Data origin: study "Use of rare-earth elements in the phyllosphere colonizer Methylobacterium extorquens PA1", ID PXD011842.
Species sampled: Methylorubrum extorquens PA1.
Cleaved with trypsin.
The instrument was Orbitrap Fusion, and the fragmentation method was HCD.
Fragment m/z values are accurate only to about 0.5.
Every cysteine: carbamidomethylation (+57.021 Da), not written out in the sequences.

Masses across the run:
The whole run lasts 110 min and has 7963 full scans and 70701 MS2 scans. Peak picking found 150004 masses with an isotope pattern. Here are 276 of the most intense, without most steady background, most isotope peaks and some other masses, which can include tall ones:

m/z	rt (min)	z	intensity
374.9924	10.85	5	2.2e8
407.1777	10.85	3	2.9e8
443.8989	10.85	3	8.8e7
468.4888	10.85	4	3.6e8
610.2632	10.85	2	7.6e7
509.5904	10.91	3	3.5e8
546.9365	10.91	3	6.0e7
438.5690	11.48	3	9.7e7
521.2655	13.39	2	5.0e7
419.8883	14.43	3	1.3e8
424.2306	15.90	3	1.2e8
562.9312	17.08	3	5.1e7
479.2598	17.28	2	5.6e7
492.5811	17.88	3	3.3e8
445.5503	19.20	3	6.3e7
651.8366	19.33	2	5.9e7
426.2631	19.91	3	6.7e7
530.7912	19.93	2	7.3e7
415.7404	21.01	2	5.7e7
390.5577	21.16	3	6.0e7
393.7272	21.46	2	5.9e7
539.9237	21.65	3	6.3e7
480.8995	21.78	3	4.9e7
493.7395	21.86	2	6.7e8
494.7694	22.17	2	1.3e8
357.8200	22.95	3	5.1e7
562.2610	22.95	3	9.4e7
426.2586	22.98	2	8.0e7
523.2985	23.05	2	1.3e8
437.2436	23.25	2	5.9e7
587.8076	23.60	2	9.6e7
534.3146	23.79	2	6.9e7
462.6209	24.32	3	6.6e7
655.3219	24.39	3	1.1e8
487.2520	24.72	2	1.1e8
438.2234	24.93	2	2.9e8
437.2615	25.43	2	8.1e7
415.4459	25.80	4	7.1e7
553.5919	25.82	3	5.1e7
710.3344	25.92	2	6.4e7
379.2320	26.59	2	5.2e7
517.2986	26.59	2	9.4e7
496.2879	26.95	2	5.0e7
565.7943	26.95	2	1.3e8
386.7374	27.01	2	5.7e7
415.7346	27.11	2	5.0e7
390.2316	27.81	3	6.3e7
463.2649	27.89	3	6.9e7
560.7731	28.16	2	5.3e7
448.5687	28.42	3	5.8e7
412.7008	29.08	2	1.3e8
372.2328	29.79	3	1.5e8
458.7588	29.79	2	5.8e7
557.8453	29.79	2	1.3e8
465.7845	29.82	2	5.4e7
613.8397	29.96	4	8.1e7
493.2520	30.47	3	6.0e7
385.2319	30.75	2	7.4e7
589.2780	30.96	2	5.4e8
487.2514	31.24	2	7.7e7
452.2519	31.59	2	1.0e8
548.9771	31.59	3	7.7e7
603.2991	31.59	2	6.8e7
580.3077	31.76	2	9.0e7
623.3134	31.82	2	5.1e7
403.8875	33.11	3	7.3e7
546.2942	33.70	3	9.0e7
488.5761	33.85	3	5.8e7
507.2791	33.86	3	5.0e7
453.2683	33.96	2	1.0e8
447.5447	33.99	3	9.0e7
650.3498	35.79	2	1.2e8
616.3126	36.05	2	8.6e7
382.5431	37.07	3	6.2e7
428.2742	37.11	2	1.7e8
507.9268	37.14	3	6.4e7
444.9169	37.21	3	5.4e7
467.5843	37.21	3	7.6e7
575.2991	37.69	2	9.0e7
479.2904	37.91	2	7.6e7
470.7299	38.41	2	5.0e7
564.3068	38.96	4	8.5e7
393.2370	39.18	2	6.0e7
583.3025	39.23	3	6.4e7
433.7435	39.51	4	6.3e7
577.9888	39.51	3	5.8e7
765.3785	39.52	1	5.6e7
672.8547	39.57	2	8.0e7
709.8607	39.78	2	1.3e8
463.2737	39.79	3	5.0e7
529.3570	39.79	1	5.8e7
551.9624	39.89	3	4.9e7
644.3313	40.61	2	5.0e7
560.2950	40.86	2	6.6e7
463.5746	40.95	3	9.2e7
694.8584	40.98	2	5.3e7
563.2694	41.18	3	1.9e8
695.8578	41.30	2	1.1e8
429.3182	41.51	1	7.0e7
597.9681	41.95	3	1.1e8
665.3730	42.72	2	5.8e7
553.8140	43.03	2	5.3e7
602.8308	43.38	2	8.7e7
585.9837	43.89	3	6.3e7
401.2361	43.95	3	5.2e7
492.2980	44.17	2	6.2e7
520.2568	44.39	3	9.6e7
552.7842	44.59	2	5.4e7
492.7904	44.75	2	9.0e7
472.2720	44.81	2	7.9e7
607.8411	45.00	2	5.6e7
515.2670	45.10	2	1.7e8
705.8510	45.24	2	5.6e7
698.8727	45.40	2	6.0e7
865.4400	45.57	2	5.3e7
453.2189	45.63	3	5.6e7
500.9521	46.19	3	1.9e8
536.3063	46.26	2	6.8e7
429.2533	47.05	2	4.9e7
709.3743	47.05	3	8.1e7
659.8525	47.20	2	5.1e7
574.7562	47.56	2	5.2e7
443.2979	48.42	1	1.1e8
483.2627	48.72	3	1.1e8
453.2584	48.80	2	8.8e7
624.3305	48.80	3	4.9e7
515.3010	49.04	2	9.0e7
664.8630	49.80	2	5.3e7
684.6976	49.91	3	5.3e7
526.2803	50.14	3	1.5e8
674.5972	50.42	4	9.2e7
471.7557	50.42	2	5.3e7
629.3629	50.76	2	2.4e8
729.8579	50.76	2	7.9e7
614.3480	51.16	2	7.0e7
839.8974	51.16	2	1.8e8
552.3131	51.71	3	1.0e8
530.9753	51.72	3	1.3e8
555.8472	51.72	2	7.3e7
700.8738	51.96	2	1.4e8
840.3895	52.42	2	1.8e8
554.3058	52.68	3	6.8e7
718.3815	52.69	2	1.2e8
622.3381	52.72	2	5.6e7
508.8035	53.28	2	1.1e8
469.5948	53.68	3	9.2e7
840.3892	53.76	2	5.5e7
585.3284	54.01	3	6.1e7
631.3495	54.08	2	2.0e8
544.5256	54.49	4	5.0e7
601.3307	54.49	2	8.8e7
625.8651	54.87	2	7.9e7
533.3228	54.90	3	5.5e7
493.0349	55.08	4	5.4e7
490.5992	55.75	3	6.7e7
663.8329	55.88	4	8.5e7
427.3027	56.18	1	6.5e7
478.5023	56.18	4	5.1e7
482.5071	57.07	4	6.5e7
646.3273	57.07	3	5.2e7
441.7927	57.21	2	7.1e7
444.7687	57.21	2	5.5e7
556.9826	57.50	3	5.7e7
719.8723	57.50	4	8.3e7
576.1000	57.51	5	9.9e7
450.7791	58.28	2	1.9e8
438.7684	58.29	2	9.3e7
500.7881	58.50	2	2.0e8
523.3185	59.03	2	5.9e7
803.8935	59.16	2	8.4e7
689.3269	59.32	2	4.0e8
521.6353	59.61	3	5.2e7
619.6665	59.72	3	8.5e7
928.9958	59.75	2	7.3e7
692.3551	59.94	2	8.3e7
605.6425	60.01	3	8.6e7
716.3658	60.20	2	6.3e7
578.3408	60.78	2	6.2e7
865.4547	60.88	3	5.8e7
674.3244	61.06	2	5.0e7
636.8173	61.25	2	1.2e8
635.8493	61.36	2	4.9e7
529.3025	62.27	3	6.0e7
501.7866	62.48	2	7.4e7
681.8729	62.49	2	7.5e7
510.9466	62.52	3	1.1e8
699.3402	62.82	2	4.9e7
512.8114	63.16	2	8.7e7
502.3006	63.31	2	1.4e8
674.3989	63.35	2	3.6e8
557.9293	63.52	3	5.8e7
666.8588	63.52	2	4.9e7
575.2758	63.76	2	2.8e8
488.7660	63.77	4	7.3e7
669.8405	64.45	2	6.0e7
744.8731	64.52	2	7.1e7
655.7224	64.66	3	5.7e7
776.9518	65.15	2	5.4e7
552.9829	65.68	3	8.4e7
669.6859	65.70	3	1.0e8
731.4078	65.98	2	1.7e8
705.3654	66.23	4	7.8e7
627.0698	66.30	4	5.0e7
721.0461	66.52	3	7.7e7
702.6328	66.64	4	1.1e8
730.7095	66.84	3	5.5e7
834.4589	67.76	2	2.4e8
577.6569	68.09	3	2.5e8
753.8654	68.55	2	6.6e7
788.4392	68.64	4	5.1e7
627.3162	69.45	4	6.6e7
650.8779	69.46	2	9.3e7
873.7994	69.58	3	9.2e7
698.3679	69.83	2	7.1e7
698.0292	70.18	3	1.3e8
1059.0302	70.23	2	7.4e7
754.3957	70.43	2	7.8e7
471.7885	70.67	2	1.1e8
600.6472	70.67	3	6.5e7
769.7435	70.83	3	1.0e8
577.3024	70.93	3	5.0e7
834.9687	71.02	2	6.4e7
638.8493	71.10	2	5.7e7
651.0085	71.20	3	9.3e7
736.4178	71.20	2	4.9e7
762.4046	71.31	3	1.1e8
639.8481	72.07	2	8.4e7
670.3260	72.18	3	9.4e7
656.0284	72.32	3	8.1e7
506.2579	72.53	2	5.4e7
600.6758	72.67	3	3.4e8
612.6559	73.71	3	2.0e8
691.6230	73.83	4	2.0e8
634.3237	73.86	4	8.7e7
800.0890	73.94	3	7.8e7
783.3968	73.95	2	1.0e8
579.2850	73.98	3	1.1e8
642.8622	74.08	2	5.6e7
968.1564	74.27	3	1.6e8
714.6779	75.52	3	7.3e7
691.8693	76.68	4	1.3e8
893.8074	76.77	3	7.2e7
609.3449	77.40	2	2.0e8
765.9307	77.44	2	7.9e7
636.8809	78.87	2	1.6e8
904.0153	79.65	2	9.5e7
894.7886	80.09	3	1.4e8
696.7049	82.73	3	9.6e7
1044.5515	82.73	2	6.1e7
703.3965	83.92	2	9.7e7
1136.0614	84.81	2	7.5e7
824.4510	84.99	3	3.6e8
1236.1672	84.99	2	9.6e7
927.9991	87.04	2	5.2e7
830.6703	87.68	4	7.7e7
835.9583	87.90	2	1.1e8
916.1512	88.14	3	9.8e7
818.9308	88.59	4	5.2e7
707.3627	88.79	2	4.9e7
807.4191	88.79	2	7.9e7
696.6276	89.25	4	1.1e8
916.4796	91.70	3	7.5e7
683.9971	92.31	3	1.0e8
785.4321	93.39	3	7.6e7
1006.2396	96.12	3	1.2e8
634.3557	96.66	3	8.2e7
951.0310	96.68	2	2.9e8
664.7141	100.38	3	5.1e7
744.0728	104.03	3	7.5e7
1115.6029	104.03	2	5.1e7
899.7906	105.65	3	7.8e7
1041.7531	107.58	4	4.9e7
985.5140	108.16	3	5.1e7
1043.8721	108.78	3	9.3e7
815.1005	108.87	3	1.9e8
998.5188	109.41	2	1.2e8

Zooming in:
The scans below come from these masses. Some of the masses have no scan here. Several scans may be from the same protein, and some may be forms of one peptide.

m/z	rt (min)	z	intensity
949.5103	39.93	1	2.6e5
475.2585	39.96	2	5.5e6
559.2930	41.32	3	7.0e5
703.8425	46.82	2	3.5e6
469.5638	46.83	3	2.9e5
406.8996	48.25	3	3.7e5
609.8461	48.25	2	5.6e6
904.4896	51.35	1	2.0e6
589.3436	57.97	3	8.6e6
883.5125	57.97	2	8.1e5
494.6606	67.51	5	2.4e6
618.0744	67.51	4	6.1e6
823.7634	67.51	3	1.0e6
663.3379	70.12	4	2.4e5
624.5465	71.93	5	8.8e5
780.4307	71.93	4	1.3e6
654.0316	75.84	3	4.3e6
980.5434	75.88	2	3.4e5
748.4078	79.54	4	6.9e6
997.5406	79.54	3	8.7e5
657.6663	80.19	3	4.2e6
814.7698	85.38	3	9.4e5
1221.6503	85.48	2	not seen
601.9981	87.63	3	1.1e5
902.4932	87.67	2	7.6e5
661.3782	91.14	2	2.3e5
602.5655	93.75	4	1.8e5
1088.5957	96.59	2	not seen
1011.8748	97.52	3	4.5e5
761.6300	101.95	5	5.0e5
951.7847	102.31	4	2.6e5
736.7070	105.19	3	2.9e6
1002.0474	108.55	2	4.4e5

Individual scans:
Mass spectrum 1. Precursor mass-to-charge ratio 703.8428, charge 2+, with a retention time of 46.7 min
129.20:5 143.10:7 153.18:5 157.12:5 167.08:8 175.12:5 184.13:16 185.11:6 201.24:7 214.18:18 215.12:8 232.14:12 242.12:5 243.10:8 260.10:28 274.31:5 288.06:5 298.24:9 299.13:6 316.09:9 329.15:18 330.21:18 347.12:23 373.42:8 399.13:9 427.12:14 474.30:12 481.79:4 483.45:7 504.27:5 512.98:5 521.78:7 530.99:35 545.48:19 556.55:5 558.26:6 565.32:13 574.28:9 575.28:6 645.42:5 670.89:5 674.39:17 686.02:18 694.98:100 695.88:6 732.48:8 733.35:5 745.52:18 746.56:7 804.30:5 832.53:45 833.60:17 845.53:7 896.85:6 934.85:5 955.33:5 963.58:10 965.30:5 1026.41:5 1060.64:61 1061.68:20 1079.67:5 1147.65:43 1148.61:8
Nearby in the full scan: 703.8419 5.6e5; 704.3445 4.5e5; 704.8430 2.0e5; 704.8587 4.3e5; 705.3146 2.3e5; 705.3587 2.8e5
Putative IDs:
1. QMSPMSAEATVVR (confidence 99%)
Explained peaks: 175.12 y1 | 274.31 y2 | 474.30 y4 | 545.48 y5 | 674.39 y6 | 745.52 y7 | 832.53 y8 | 963.58 y9 | 1060.64 y10 | 530.99 y10++ | 1147.65 y11 | 574.28 y11++ | 260.10 b2 | 347.12 b3 | 575.28 b5 | 733.35 b7 | 157.12 y1-H2O | 565.32 y11-H2O++ | 242.12 b2-H2O | 243.10 b2-NH3 | 329.15 b3-H2O | 330.21 b3-NH3 | 427.12 b4-NH3 | 558.26 b5-NH3 | 645.42 b6-NH3 | 845.53 b8-NH3 | 232.14 a2 | 694.98 p-H2O++ | 746.56 y7 isotope | 833.60 y8 isotope | 1061.68 y10 isotope | 1148.61 y11 isotope

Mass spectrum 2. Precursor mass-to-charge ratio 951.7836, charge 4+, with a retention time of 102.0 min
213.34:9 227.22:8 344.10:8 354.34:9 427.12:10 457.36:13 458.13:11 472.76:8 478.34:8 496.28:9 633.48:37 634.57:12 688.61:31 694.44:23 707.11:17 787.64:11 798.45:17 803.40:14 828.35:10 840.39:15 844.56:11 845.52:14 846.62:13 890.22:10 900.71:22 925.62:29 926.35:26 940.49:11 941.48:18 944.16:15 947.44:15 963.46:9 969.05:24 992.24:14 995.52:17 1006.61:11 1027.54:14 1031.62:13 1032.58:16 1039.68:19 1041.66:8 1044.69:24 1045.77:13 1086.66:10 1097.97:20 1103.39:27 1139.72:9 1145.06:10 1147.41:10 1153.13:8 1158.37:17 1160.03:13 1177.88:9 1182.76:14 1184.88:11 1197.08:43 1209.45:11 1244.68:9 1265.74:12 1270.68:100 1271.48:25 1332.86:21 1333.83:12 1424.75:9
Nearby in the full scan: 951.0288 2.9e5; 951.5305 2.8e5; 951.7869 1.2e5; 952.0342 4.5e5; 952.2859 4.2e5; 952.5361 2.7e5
Putative IDs:
1. SRQPVVPGSTGSYAVLPLRDIVVFPHMIVPLFVGR (confidence 99%)
Explained peaks: 478.34 y4 | 688.61 y6 | 787.64 y7 | 900.71 y8 | 1031.62 y9 | 1265.74 y11 | 633.48 y11++ | 707.11 y12++ | 1103.39 y19++ | 1160.03 y20++ | 1209.45 y21++ | 1244.68 y22++ | 995.52 y27+++ | 1097.97 b21++ | 1147.41 b22++ | 1197.08 b23++ | 798.45 b23+++ | 1270.68 b24++ | 969.05 b27+++ | 803.40 b8-H2O | 694.44 b14++ or b20+++ | 947.44 p-H2O++++

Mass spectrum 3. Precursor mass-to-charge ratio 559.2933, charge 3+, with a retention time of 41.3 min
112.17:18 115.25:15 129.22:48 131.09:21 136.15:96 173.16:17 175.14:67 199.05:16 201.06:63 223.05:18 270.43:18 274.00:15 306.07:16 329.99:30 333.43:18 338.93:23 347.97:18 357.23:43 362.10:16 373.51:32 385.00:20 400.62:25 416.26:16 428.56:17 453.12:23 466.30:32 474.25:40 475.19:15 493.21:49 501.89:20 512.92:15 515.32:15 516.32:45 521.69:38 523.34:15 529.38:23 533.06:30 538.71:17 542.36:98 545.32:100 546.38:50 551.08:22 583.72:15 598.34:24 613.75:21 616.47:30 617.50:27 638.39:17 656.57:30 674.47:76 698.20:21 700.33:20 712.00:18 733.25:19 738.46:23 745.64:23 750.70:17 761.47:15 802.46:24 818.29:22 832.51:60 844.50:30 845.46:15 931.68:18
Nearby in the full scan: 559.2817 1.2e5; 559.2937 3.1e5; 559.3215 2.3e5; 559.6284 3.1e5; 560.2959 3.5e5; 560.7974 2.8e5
Compared with scan 1, this peptide measures about 269.19 Da heavier. The peaks in common include scan 1's y1, y4, y5, y6, y7 and y8. Shifted by that mass: that scan's b2 to 529.38 (b4 here), b3 to 616.47 (b5 here), b5 to 844.50 (b7 here).
Putative IDs:
1. LRQMSPMSAEATVVR (confidence 99%)
Explained peaks: 175.14 y1 | 474.25 y4 | 545.32 y5 | 674.47 y6 | 745.64 y7 | 832.51 y8 | 270.43 b2 | 529.38 b4 | 616.47 b5 | 357.23 b6++ | 844.50 b7 | 931.68 b8 | 466.30 b8++ | 501.89 b9++ | 598.34 b5-H2O | 373.51 y7++ or y3 | 475.19 y4 isotope | 845.46 b7 isotope

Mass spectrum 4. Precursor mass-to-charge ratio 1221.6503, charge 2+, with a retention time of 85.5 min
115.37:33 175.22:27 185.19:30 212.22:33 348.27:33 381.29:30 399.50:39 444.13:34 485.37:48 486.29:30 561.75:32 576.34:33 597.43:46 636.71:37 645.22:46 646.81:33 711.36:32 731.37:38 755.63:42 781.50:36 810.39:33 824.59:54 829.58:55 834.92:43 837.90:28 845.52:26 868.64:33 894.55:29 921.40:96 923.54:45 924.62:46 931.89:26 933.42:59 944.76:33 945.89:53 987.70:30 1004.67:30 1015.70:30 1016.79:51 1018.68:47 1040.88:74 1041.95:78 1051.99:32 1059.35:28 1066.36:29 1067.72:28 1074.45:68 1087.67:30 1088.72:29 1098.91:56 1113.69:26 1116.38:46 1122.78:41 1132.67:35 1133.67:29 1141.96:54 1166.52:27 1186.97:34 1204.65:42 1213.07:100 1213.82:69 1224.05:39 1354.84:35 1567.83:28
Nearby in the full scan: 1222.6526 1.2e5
Putative IDs:
1. TIRDMLEQTPAVAAGLETGLVEK (confidence 90%)
Explained peaks: 1016.79 y10 | 1087.67 y11 | 1354.84 y14 | 987.70 b8 | 1213.07 p-H2O++

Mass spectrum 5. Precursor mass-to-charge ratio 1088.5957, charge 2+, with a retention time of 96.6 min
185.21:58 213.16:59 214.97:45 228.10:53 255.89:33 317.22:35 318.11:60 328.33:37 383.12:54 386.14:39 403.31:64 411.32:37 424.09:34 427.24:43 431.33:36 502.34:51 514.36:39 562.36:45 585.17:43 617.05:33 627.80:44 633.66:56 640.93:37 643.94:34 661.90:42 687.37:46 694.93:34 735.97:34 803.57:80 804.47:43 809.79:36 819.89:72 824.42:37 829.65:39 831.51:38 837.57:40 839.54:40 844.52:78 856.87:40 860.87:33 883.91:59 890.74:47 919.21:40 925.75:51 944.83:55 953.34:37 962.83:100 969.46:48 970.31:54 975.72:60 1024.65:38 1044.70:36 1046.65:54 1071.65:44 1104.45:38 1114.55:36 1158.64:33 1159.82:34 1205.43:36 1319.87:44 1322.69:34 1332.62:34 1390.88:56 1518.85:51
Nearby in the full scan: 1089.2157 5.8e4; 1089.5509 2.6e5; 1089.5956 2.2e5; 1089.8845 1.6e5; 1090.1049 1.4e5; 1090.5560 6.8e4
Putative IDs:
1. LFGLVQGAACLATAGLASSAAVK (confidence 99%)
Explained peaks: 317.22 y3 | 562.36 y6 | 633.66 y7 | 803.57 y9 | 975.72 y11 | 1046.65 y12 | 1159.82 y13 | 1319.87 y14 | 1390.88 y15 | 1518.85 y17 | 318.11 b3 | 431.33 b4 | 839.54 b9-H2O | 804.47 y9 isotope

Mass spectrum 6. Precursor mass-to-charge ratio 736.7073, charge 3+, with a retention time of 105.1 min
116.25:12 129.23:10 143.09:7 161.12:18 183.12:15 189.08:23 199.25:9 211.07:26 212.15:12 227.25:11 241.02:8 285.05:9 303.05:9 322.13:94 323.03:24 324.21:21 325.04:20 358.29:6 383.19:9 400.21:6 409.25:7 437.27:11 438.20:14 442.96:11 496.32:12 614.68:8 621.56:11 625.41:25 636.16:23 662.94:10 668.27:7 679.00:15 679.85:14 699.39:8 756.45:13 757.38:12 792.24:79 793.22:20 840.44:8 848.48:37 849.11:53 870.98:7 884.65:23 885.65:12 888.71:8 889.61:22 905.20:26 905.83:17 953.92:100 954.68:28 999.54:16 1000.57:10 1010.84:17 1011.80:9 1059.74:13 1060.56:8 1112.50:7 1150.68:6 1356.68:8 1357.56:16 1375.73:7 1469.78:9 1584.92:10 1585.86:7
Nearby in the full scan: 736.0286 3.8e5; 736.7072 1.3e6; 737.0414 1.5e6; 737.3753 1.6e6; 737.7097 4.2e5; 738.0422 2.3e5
Putative IDs:
1. TSNPLILLDEIDKMGMDFR (confidence 99%)
Explained peaks: 322.13 y2 | 437.27 y3 | 625.41 y5 | 756.45 y6 | 884.65 y7 | 442.96 y7++ | 999.54 y8 | 1112.50 y9 | 621.56 y10++ | 1356.68 y11 | 679.00 y11++ | 1469.78 y12 | 792.24 y13++ | 848.48 y14++ | 905.20 y15++ | 953.92 y16++ | 636.16 y16+++ | 1010.84 y17++ | 189.08 b2 | 303.05 b3 | 400.21 b4 | 662.94 b12++ | 668.27 y17-H2O+++ | 383.19 b4-NH3 | 496.32 b5-NH3 | 161.12 a2 | 285.05 y4++ or b3-H2O | 885.65 y7 isotope | 1000.57 y8 isotope

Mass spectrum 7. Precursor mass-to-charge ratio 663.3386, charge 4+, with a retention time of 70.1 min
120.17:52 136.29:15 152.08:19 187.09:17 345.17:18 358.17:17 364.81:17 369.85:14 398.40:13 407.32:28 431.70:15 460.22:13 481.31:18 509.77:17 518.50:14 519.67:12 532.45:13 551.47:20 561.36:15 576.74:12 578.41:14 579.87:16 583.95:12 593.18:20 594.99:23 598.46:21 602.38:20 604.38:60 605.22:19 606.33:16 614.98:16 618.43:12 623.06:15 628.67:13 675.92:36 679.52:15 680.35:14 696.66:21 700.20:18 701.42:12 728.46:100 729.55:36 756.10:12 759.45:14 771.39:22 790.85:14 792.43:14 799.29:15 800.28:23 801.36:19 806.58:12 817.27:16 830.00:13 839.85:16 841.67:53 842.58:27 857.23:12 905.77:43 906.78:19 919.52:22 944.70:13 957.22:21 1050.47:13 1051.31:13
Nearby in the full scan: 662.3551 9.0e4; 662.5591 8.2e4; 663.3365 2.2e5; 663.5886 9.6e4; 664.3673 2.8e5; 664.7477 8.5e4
Putative IDs:
1. LLRESELPNFTYHGFVEGTDLGR (confidence 95%)
Explained peaks: 345.17 y3 | 460.22 y4 | 561.36 y5 | 618.43 y6 | 1050.47 y10 | 675.92 y12++ | 857.23 y15++ | 905.77 y16++ | 604.38 y16+++ | 728.46 b6 | 364.81 b6++ | 841.67 b7 | 120.17 imm. F | 729.55 b6 isotope | 842.58 b7 isotope

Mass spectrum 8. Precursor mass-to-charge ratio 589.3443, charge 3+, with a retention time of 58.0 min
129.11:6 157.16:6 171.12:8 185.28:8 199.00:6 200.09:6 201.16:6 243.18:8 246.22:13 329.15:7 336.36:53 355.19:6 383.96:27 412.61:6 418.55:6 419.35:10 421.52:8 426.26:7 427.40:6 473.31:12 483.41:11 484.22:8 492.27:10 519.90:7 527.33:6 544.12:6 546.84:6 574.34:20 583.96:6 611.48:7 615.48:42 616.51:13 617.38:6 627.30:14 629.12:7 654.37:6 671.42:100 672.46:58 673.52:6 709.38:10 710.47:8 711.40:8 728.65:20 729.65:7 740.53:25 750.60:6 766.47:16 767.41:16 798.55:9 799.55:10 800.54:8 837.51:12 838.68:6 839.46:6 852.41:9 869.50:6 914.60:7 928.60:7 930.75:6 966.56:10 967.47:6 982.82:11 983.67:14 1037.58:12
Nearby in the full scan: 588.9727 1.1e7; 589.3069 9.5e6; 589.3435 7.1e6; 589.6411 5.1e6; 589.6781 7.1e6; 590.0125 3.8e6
Putative IDs:
1. IADKQAILEIPTVAQR (confidence 98%)
Explained peaks: 473.31 y4 | 574.34 y5 | 671.42 y6 | 336.36 y6++ | 185.28 b2 | 627.30 b6 | 740.53 b7 | 492.27 b9++ | 654.37 y6-NH3 | 766.47 y7-H2O | 767.41 y7-NH3 | 672.46 y6 isotope

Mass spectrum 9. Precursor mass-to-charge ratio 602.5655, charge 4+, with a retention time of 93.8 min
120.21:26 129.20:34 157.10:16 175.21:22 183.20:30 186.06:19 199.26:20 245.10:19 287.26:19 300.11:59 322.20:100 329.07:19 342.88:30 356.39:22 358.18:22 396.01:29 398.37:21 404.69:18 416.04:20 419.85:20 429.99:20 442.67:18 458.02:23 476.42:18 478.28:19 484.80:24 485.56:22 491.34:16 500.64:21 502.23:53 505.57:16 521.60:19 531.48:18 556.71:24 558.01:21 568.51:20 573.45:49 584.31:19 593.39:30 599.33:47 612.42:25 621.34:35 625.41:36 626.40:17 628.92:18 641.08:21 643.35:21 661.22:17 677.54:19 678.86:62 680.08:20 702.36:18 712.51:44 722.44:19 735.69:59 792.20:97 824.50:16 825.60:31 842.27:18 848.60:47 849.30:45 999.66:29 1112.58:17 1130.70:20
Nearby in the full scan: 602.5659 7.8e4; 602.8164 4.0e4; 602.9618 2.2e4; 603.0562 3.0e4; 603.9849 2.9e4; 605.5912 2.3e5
Relative to scan 6, this peptide measures about 199.13 Da heavier. Recurring here: that scan's y2, y5, y8, y9, y10++, y11++, y13++ and y14++. Shifted by that mass: that scan's b3 to 502.23 (b5 here), b4 to 599.33 (b6 here).
Putative IDs:
1. AKTSNPLILLDEIDKMGMDFR (confidence 99%)
Explained peaks: 175.21 y1 | 322.20 y2 | 568.51 y4 | 625.41 y5 | 999.66 y8 | 1112.58 y9 | 621.34 y10++ | 678.86 y11++ | 735.69 y12++ | 792.20 y13++ | 848.60 y14++ | 502.23 b5 | 599.33 b6 | 300.11 b6++ | 712.51 b7 | 825.60 b8 | 584.31 b11++ | 183.20 b2-NH3 | 120.21 imm. F | 626.40 y5 isotope

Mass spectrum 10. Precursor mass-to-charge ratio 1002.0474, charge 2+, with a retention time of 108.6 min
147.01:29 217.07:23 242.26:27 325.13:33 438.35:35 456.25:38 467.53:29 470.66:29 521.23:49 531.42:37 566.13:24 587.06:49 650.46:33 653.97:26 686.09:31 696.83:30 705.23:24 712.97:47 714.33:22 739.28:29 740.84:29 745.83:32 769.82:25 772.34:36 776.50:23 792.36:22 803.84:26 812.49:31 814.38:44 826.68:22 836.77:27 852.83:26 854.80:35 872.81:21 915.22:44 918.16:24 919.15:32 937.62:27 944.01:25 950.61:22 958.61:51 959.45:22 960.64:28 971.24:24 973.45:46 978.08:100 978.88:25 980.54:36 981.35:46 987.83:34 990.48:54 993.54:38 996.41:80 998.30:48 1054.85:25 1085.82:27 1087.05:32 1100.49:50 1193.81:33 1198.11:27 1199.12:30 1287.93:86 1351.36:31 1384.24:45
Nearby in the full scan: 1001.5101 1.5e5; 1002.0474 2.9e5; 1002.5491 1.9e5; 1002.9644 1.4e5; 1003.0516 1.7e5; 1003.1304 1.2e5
Putative IDs:
1. [Carbamyl]-VLSLMESEISVLQVEKR (confidence 90%)
Explained peaks: 531.42 y4 | 772.34 y6 | 958.61 y8 | 1287.93 y11 | 456.25 b4 | 915.22 b16++ | 325.13 b3-H2O | 438.35 b4-H2O | 959.45 y8 isotope

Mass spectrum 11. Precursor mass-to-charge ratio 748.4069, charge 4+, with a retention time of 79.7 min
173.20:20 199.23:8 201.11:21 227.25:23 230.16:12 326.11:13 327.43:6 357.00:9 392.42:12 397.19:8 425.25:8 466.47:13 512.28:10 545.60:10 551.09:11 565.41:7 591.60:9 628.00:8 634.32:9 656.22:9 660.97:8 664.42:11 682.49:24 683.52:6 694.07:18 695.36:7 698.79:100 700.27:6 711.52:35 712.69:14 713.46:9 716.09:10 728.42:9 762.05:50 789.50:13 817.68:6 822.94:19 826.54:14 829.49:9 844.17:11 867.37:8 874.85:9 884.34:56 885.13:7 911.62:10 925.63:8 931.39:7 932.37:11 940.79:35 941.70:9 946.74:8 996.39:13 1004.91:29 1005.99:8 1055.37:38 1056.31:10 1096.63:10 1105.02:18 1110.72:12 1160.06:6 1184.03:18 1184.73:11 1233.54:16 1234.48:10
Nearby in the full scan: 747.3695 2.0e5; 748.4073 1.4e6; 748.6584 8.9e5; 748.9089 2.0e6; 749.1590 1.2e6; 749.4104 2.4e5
Putative IDs:
1. ISPEVVSAVTQIDEPSKLADTVGSHLAVK (confidence 99%)
Explained peaks: 711.52 y7 | 911.62 y9 | 762.05 y15++ | 826.54 y16++ | 884.34 y17++ | 940.79 y18++ | 1004.91 y19++ | 1055.37 y20++ | 1105.02 y21++ | 1184.03 y23++ | 1233.54 y24++ | 201.11 b2 | 817.68 y16-H2O++ | 1160.06 b23-H2O++ | 173.20 a2 | 712.69 y7 isotope

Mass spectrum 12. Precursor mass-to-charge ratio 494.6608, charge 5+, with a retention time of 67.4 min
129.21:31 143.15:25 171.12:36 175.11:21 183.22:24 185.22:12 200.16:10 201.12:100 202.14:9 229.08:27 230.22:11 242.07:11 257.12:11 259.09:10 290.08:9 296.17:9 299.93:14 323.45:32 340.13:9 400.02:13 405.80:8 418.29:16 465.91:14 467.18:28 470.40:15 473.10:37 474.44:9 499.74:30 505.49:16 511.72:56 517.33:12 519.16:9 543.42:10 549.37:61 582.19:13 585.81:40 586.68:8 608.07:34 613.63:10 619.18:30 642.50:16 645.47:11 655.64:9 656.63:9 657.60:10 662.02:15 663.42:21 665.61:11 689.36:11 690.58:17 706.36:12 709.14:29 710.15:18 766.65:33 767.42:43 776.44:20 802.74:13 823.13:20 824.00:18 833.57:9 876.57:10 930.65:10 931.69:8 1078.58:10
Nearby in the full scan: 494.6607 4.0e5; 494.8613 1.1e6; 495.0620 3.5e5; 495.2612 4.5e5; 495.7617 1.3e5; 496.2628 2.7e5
Putative IDs:
1. DLLGAQQVLDSDHFGLDKVKDR (confidence 99%)
Explained peaks: 175.11 y1 | 290.08 y2 | 418.29 y3 | 517.33 y4 | 645.47 y5 | 323.45 y5++ | 930.65 y8 | 465.91 y8++ | 608.07 y10++ | 665.61 y11++ | 709.14 y12++ | 473.10 y12+++ | 766.65 y13++ | 511.72 y13+++ | 823.13 y14++ | 549.37 y14+++ | 582.19 y15+++ | 229.08 b2 | 470.40 b5 | 201.12 a2

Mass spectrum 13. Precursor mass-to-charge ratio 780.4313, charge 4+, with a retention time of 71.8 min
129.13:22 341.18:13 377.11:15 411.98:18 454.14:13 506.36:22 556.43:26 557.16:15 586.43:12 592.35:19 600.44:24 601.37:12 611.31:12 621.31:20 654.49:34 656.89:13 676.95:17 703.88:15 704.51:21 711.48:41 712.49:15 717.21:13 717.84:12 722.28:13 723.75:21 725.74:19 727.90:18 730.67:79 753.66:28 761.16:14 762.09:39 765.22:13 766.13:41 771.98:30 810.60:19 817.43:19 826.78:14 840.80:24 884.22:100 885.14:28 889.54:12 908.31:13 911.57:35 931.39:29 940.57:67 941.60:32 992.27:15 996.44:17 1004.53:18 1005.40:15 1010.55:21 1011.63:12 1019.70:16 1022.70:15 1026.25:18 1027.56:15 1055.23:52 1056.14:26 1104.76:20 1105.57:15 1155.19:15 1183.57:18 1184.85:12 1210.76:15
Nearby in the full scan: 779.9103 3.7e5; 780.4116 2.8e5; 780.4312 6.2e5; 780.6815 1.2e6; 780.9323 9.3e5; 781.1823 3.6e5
Relative to scan 11, this peptide measures about 128.10 Da heavier. Shared peaks include that scan's y7, y15++, y16++, y17++, y18++, y19++, y20++ and y23++.
Putative IDs:
1. KISPEVVSAVTQIDEPSKLADTVGSHLAVK (confidence 99%)
Explained peaks: 711.48 y7 | 810.60 y8 | 1210.76 y12 | 762.09 y15++ | 826.78 y16++ | 884.22 y17++ | 940.57 y18++ | 1004.53 y19++ | 1055.23 y20++ | 1183.57 y23++ | 1010.55 b10 | 556.43 b11++ | 676.95 b13++ | 1155.19 b22++ | 129.13 y1-H2O | 654.49 y6 or b6 | 911.57 y9 or b9 | 1104.76 b21++ or y21++ | 712.49 y7 isotope

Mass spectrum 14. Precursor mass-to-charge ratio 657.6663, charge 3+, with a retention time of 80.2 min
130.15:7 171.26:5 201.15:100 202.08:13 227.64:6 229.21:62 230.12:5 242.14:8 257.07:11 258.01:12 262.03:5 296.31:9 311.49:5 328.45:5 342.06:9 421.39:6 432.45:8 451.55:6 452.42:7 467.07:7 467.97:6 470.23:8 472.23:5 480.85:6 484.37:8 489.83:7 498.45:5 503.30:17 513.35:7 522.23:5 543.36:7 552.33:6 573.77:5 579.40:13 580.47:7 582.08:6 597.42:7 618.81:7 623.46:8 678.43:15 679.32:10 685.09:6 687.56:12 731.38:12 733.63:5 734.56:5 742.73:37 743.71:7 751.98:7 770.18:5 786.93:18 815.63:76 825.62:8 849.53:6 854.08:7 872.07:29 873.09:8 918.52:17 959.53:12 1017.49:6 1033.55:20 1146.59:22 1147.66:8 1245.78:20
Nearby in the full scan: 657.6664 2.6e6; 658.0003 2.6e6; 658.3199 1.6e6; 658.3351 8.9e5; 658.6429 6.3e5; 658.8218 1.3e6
Compared with scan 12, the neutral mass is about 498.29 Da lighter. The peaks in common include scan 12's b2. Moved by the same mass, divided by the ion's charge: scan 12's y8 to 432.45 (y4 here), y14++ to 573.77 (y10++ here).
Putative IDs:
1. DLLGAQQVLDSDHFGLDK (confidence 99%)
Explained peaks: 432.45 y4 | 579.40 y5 | 918.52 y8 | 1033.55 y9 | 1146.59 y10 | 573.77 y10++ | 1245.78 y11 | 623.46 y11++ | 687.56 y12++ | 786.93 y14++ | 815.63 y15++ | 872.07 y16++ | 229.21 b2 | 825.62 b8 | 130.15 y1-NH3 | 678.43 y12-H2O++ | 742.73 y13-H2O++ | 452.42 b5-H2O | 201.15 a2 | 1147.66 y10 isotope

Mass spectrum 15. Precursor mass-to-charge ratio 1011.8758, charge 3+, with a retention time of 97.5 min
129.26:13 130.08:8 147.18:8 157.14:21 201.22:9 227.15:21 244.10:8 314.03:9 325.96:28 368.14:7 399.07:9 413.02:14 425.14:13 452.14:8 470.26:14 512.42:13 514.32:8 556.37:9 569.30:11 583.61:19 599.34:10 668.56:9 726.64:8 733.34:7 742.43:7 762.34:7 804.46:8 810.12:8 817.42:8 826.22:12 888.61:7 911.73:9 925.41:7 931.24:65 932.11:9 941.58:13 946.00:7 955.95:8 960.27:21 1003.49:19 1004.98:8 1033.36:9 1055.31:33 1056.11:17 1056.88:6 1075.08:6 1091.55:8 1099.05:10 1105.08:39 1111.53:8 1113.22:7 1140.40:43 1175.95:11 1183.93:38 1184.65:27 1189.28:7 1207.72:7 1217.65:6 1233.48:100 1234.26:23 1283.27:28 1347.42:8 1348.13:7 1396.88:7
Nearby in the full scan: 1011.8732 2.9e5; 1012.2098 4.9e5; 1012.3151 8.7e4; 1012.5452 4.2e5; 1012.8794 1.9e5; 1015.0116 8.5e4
Compared with scan 11, this peptide measures about 43.01 Da heavier. The peaks in common include that scan's y9, y15++, y20++, y21++, y23++ and y24++. Shifted by that mass: that scan's b2 to 244.10.
Putative IDs:
1. [Carbamyl]-ISPEVVSAVTQIDEPSKLADTVGSHLAVK (confidence 80%)
Explained peaks: 147.18 y1 | 911.73 y9 | 762.34 y15++ | 1055.31 y20++ | 1105.08 y21++ | 1140.40 y22++ | 1183.93 y23++ | 1233.48 y24++ | 1347.42 y26++ | 931.24 y27+++ | 157.14 b1 | 244.10 b2 | 470.26 b4 | 569.30 b5 | 668.56 b6 | 925.41 b9 | 817.42 y16-H2O++ | 452.14 b4-H2O | 129.26 a1 or y1-H2O | 826.22 b8 or y16++ | 960.27 b18-H2O++ or y28+++

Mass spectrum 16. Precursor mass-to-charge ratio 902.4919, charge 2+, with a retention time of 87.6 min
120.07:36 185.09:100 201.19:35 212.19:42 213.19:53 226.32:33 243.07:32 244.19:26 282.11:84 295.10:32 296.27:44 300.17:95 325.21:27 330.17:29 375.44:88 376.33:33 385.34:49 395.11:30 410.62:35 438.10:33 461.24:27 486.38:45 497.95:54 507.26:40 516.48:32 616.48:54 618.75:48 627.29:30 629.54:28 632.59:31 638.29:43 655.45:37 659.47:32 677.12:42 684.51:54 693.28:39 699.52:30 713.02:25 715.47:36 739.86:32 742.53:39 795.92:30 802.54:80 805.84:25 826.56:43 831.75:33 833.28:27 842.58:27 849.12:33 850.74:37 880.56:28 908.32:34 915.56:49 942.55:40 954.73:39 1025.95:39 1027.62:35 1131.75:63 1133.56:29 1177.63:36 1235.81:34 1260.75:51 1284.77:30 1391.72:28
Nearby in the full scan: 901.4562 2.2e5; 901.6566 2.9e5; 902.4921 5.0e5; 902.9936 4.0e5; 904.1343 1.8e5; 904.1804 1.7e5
Putative IDs:
1. VLSLMESEISVLQVEK (confidence 99%)
Explained peaks: 375.44 y3 | 616.48 y5 | 715.47 y6 | 802.54 y7 | 915.56 y8 | 1131.75 y10 | 1260.75 y11 | 1391.72 y12 | 213.19 b2 | 300.17 b3 | 395.11 b4-H2O | 655.45 b6-H2O | 742.53 b7-H2O | 185.09 a2

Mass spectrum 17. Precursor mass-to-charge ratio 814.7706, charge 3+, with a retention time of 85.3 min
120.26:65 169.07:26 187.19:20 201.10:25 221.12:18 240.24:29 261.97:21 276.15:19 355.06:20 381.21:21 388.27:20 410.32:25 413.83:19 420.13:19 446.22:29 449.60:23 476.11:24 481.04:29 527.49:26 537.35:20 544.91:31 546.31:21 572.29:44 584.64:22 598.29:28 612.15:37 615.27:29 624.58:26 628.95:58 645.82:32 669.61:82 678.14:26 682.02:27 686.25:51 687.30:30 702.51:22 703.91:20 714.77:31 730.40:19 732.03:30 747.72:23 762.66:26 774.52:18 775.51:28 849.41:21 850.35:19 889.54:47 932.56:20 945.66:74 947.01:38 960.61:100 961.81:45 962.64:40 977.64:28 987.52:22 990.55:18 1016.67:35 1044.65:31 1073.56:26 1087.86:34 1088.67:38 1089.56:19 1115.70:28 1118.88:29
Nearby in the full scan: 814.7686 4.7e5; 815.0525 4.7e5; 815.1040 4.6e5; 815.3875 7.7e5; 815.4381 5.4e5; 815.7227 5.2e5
Putative IDs:
1. TIRDMLEQTPAVAAGLETGLVEK (confidence 99%)
Explained peaks: 276.15 y2 | 775.51 y7 | 388.27 y7++ | 945.66 y9 | 1016.67 y10 | 678.14 y14++ | 730.40 b6 | 987.52 b8 | 1088.67 b9 | 628.95 b11++ | 187.19 a2 | 702.51 a6 | 1089.56 b9 isotope

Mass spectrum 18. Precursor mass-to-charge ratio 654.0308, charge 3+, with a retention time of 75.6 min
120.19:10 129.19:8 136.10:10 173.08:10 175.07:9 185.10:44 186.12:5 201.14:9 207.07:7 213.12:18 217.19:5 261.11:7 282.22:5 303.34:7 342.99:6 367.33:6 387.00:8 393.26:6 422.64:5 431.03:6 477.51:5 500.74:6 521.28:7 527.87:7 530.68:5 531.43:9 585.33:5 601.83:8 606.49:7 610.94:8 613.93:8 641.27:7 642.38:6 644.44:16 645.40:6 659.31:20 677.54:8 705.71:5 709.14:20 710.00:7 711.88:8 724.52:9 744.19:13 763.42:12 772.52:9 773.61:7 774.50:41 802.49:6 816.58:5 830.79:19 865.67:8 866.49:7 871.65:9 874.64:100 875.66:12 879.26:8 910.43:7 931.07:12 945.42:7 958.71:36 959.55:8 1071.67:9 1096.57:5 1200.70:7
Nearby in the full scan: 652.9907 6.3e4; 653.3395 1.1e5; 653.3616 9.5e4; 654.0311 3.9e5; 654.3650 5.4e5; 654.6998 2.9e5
Relative to scan 10, this peptide measures about 43.01 Da lighter. The peaks in common include that scan's y4, y6 and y8.
Putative IDs:
1. VLSLMESEISVLQVEKR (confidence 99%)
Explained peaks: 175.07 y1 | 303.34 y2 | 531.43 y4 | 659.31 y5 | 772.52 y6 | 387.00 y6++ | 871.65 y7 | 958.71 y8 | 1071.67 y9 | 1200.70 y10 | 644.44 y11++ | 709.14 y12++ | 774.50 y13++ | 830.79 y14++ | 874.64 y15++ | 931.07 y16++ | 213.12 b2 | 282.22 b3-H2O | 185.10 a2 | 959.55 y8 isotope

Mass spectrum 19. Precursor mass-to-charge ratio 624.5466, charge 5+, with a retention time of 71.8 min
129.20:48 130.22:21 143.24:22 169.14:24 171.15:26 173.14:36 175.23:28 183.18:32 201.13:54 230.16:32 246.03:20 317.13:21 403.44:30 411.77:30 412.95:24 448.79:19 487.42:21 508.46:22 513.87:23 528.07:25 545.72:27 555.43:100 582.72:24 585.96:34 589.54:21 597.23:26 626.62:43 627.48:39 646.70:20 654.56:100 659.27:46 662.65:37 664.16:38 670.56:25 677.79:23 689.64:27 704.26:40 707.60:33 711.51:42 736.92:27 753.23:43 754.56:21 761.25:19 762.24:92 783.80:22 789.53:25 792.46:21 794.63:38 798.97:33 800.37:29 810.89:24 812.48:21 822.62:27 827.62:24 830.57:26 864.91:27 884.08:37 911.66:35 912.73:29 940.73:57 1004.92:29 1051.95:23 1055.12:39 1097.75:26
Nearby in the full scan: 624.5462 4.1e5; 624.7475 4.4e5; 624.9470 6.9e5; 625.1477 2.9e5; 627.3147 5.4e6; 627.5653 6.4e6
The same neutral mass as scan 13, in a different charge state and at about the same time. Shared peaks include that scan's y7, y15++, y17++, y18++, y19++ and y20++.
Putative IDs:
1. KISPEVVSAVTQIDEPSKLADTVGSHLAVK (confidence 99%)
Explained peaks: 711.51 y7 | 513.87 y10++ | 1097.75 y11 | 762.24 y15++ | 508.46 y15+++ | 884.08 y17++ | 940.73 y18++ | 1004.92 y19++ | 1055.12 y20++ | 555.43 b5 | 798.97 b15++ | 129.20 y1-H2O | 654.56 y6 or b6 | 736.92 y21+++ or b21+++ | 911.66 y9 or b9

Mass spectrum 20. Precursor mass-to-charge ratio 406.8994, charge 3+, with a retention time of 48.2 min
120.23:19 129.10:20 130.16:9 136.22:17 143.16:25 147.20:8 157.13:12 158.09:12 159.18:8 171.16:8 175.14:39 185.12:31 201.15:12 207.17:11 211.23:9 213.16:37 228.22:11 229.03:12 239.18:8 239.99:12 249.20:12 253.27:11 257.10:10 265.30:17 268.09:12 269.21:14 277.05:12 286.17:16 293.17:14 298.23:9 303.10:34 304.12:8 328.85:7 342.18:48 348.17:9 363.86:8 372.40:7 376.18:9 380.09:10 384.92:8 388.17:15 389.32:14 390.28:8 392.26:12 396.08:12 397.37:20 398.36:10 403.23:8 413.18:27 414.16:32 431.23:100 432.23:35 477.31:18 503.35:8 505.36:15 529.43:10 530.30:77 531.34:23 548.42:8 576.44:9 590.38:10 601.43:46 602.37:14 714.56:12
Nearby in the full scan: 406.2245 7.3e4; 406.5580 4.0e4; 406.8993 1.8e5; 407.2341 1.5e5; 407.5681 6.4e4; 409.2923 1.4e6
Putative IDs:
1. IVEYLAVQQR (confidence 99%)
Explained peaks: 175.14 y1 | 303.10 y2 | 431.23 y3 | 530.30 y4 | 601.43 y5 | 213.16 b2 | 342.18 b3 | 505.36 b4 | 157.13 y1-H2O | 286.17 y2-NH3 | 413.18 y3-H2O | 414.16 y3-NH3 | 185.12 a2 | 477.31 a4 | 136.22 imm. Y | 432.23 y3 isotope | 531.34 y4 isotope | 602.37 y5 isotope

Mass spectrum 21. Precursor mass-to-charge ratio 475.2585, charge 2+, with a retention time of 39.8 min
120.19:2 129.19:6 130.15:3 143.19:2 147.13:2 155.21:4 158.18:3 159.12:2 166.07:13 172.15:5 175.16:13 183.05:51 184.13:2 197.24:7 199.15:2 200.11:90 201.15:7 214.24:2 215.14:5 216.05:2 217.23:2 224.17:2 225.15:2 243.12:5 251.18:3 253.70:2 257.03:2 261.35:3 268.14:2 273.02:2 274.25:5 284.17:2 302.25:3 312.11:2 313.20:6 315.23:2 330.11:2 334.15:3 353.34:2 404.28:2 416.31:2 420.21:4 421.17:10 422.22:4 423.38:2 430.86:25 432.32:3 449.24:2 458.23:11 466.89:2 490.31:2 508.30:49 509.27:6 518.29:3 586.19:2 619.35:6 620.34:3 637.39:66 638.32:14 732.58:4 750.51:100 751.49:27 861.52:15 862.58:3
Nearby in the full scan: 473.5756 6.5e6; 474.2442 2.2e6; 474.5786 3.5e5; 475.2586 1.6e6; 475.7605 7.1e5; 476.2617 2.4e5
Putative IDs:
1. AQIESFVR (confidence 99%)
Explained peaks: 175.16 y1 | 274.25 y2 | 421.17 y3 | 508.30 y4 | 637.39 y5 | 750.51 y6 | 200.11 b2 | 313.20 b3 | 158.18 y1-NH3 | 404.28 y3-NH3 | 490.31 y4-H2O | 619.35 y5-H2O | 861.52 y7-NH3 | 430.86 y7-H2O++ | 183.05 b2-NH3 | 172.15 a2 | 120.19 imm. F | 422.22 y3 isotope | 509.27 y4 isotope | 638.32 y5 isotope | 751.49 y6 isotope | 862.58 y7-NH3 isotope

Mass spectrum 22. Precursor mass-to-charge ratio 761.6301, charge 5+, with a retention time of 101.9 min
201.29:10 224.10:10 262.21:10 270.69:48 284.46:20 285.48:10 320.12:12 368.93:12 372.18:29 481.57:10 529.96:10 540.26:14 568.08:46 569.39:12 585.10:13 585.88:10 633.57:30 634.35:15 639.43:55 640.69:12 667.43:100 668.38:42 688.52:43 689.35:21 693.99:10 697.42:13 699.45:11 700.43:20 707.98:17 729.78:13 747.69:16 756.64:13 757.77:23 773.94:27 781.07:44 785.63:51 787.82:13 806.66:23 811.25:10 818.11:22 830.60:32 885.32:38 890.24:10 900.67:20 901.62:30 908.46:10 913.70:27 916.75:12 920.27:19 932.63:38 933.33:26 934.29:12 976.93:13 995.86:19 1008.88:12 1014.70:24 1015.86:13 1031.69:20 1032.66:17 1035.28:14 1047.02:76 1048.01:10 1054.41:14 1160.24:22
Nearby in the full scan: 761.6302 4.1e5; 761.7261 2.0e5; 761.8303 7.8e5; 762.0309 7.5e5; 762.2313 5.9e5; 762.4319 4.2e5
The same neutral mass as scan 2, at another charge and at about the same time. Shared peaks include scan 2's y6, y8, y9 and y11++.
Putative IDs:
1. SRQPVVPGSTGSYAVLPLRDIVVFPHMIVPLFVGR (confidence 99%)
Explained peaks: 688.52 y6 | 900.67 y8 | 1031.69 y9 | 585.10 y10++ | 633.57 y11++ | 756.64 y13++ | 920.27 y16++ | 830.60 y22+++ | 932.63 y25+++ | 1047.02 y29+++ | 372.18 b3 | 667.43 b6 | 908.46 b9 | 639.43 a6 | 668.38 b6 isotope | 689.35 y6 isotope | 1032.66 y9 isotope

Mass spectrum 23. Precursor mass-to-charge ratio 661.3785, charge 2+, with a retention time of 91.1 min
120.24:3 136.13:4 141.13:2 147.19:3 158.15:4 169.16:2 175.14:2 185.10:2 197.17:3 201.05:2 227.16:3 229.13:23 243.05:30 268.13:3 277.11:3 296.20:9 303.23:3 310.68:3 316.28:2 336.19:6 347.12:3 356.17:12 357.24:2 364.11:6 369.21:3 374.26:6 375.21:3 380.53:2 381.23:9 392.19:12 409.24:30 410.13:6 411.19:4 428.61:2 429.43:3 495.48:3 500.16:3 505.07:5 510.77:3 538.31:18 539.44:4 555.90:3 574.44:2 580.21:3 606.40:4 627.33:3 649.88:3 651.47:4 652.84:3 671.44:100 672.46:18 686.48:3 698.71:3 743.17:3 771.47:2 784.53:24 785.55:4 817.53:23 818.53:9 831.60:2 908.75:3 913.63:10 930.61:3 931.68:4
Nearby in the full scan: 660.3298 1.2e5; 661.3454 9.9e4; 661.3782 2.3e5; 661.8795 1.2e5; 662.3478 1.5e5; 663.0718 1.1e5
Relative to scan 8, this peptide measures about 444.27 Da lighter. The peaks in common include that scan's y5, y6 and y6++. Shifted by that mass: that scan's b7 to 296.20 (b3 here).
Putative IDs:
1. [Gln->pyro-Glu]-QAILEIPTVAQR (confidence 99%)
Explained peaks: 175.14 y1 | 303.23 y2 | 374.26 y3 | 574.44 y5 | 671.44 y6 | 336.19 y6++ | 784.53 y7 | 913.63 y8 | 296.20 b3 | 409.24 b4 | 538.31 b5 | 651.47 b6 | 158.15 y1-NH3 | 356.17 y3-H2O | 392.19 b4-NH3 | 831.60 b8-H2O | 930.61 b9-H2O | 268.13 a3 | 381.23 a4 | 410.13 b4 isotope | 539.44 b5 isotope | 672.46 y6 isotope | 785.55 y7 isotope

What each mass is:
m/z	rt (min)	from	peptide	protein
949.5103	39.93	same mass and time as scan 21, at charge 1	AQIESFVR	lon
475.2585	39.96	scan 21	AQIESFVR	lon
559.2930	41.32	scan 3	LRQMSPMSAEATVVR	lon
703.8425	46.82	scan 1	QMSPMSAEATVVR	lon
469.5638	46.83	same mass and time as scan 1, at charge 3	QMSPMSAEATVVR	lon
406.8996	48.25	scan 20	IVEYLAVQQR	lon
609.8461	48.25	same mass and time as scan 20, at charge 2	IVEYLAVQQR	lon
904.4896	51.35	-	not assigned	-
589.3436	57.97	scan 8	IADKQAILEIPTVAQR	lon
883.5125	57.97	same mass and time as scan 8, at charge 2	IADKQAILEIPTVAQR	lon
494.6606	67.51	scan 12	DLLGAQQVLDSDHFGLDKVKDR	lon
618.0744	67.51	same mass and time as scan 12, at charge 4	DLLGAQQVLDSDHFGLDKVKDR	lon
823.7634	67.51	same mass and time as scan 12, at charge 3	DLLGAQQVLDSDHFGLDKVKDR	lon
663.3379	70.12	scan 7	LLRESELPNFTYHGFVEGTDLGR	plsX
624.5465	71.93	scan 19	KISPEVVSAVTQIDEPSKLADTVGSHLAVK	lon
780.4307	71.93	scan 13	KISPEVVSAVTQIDEPSKLADTVGSHLAVK	lon
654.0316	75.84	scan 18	VLSLMESEISVLQVEKR	lon
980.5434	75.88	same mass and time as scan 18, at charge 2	VLSLMESEISVLQVEKR	lon
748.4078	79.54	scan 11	ISPEVVSAVTQIDEPSKLADTVGSHLAVK	lon
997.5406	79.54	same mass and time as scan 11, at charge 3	ISPEVVSAVTQIDEPSKLADTVGSHLAVK	lon
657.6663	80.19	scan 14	DLLGAQQVLDSDHFGLDK	lon
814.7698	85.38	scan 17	TIRDMLEQTPAVAAGLETGLVEK	plsX
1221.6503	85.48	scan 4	TIRDMLEQTPAVAAGLETGLVEK	plsX
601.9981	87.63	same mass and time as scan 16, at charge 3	VLSLMESEISVLQVEK	lon
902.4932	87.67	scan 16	VLSLMESEISVLQVEK	lon
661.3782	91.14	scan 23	[Gln->pyro-Glu]-QAILEIPTVAQR	lon
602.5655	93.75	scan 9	AKTSNPLILLDEIDKMGMDFR	lon
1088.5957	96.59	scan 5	LFGLVQGAACLATAGLASSAAVK	3-methylmercaptopropionyl-CoA dehydrogenase (A0AAX3WFE2)
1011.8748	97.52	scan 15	[Carbamyl]-ISPEVVSAVTQIDEPSKLADTVGSHLAVK (uncertain)	lon, if the peptide is right
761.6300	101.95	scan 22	SRQPVVPGSTGSYAVLPLRDIVVFPHMIVPLFVGR	lon
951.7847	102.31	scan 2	SRQPVVPGSTGSYAVLPLRDIVVFPHMIVPLFVGR	lon
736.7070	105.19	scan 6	TSNPLILLDEIDKMGMDFR	lon
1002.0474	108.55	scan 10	[Carbamyl]-VLSLMESEISVLQVEKR	lon

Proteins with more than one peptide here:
- Scans 1, 2, 3, 6, 8, 9, 10, 11, 12, 13, 14, 16, 18, 19, 20, 21, 22 and 23: 15 peptides of Lon protease (lon, A0AAX3WQH4, Methylorubrum extorquens). These scans cover residues 6-40, 105-112, 154-199, 203-219, 284-298, 318-349 and 419-439 of its 806 residues. Scan 15 may belong here too.
- Scans 4, 7 and 17: 2 peptides of Phosphate acyltransferase (plsX, A0A2N9AT42, Methylorubrum extorquens). These scans cover residues 202-224 and 330-352 of its 352 residues.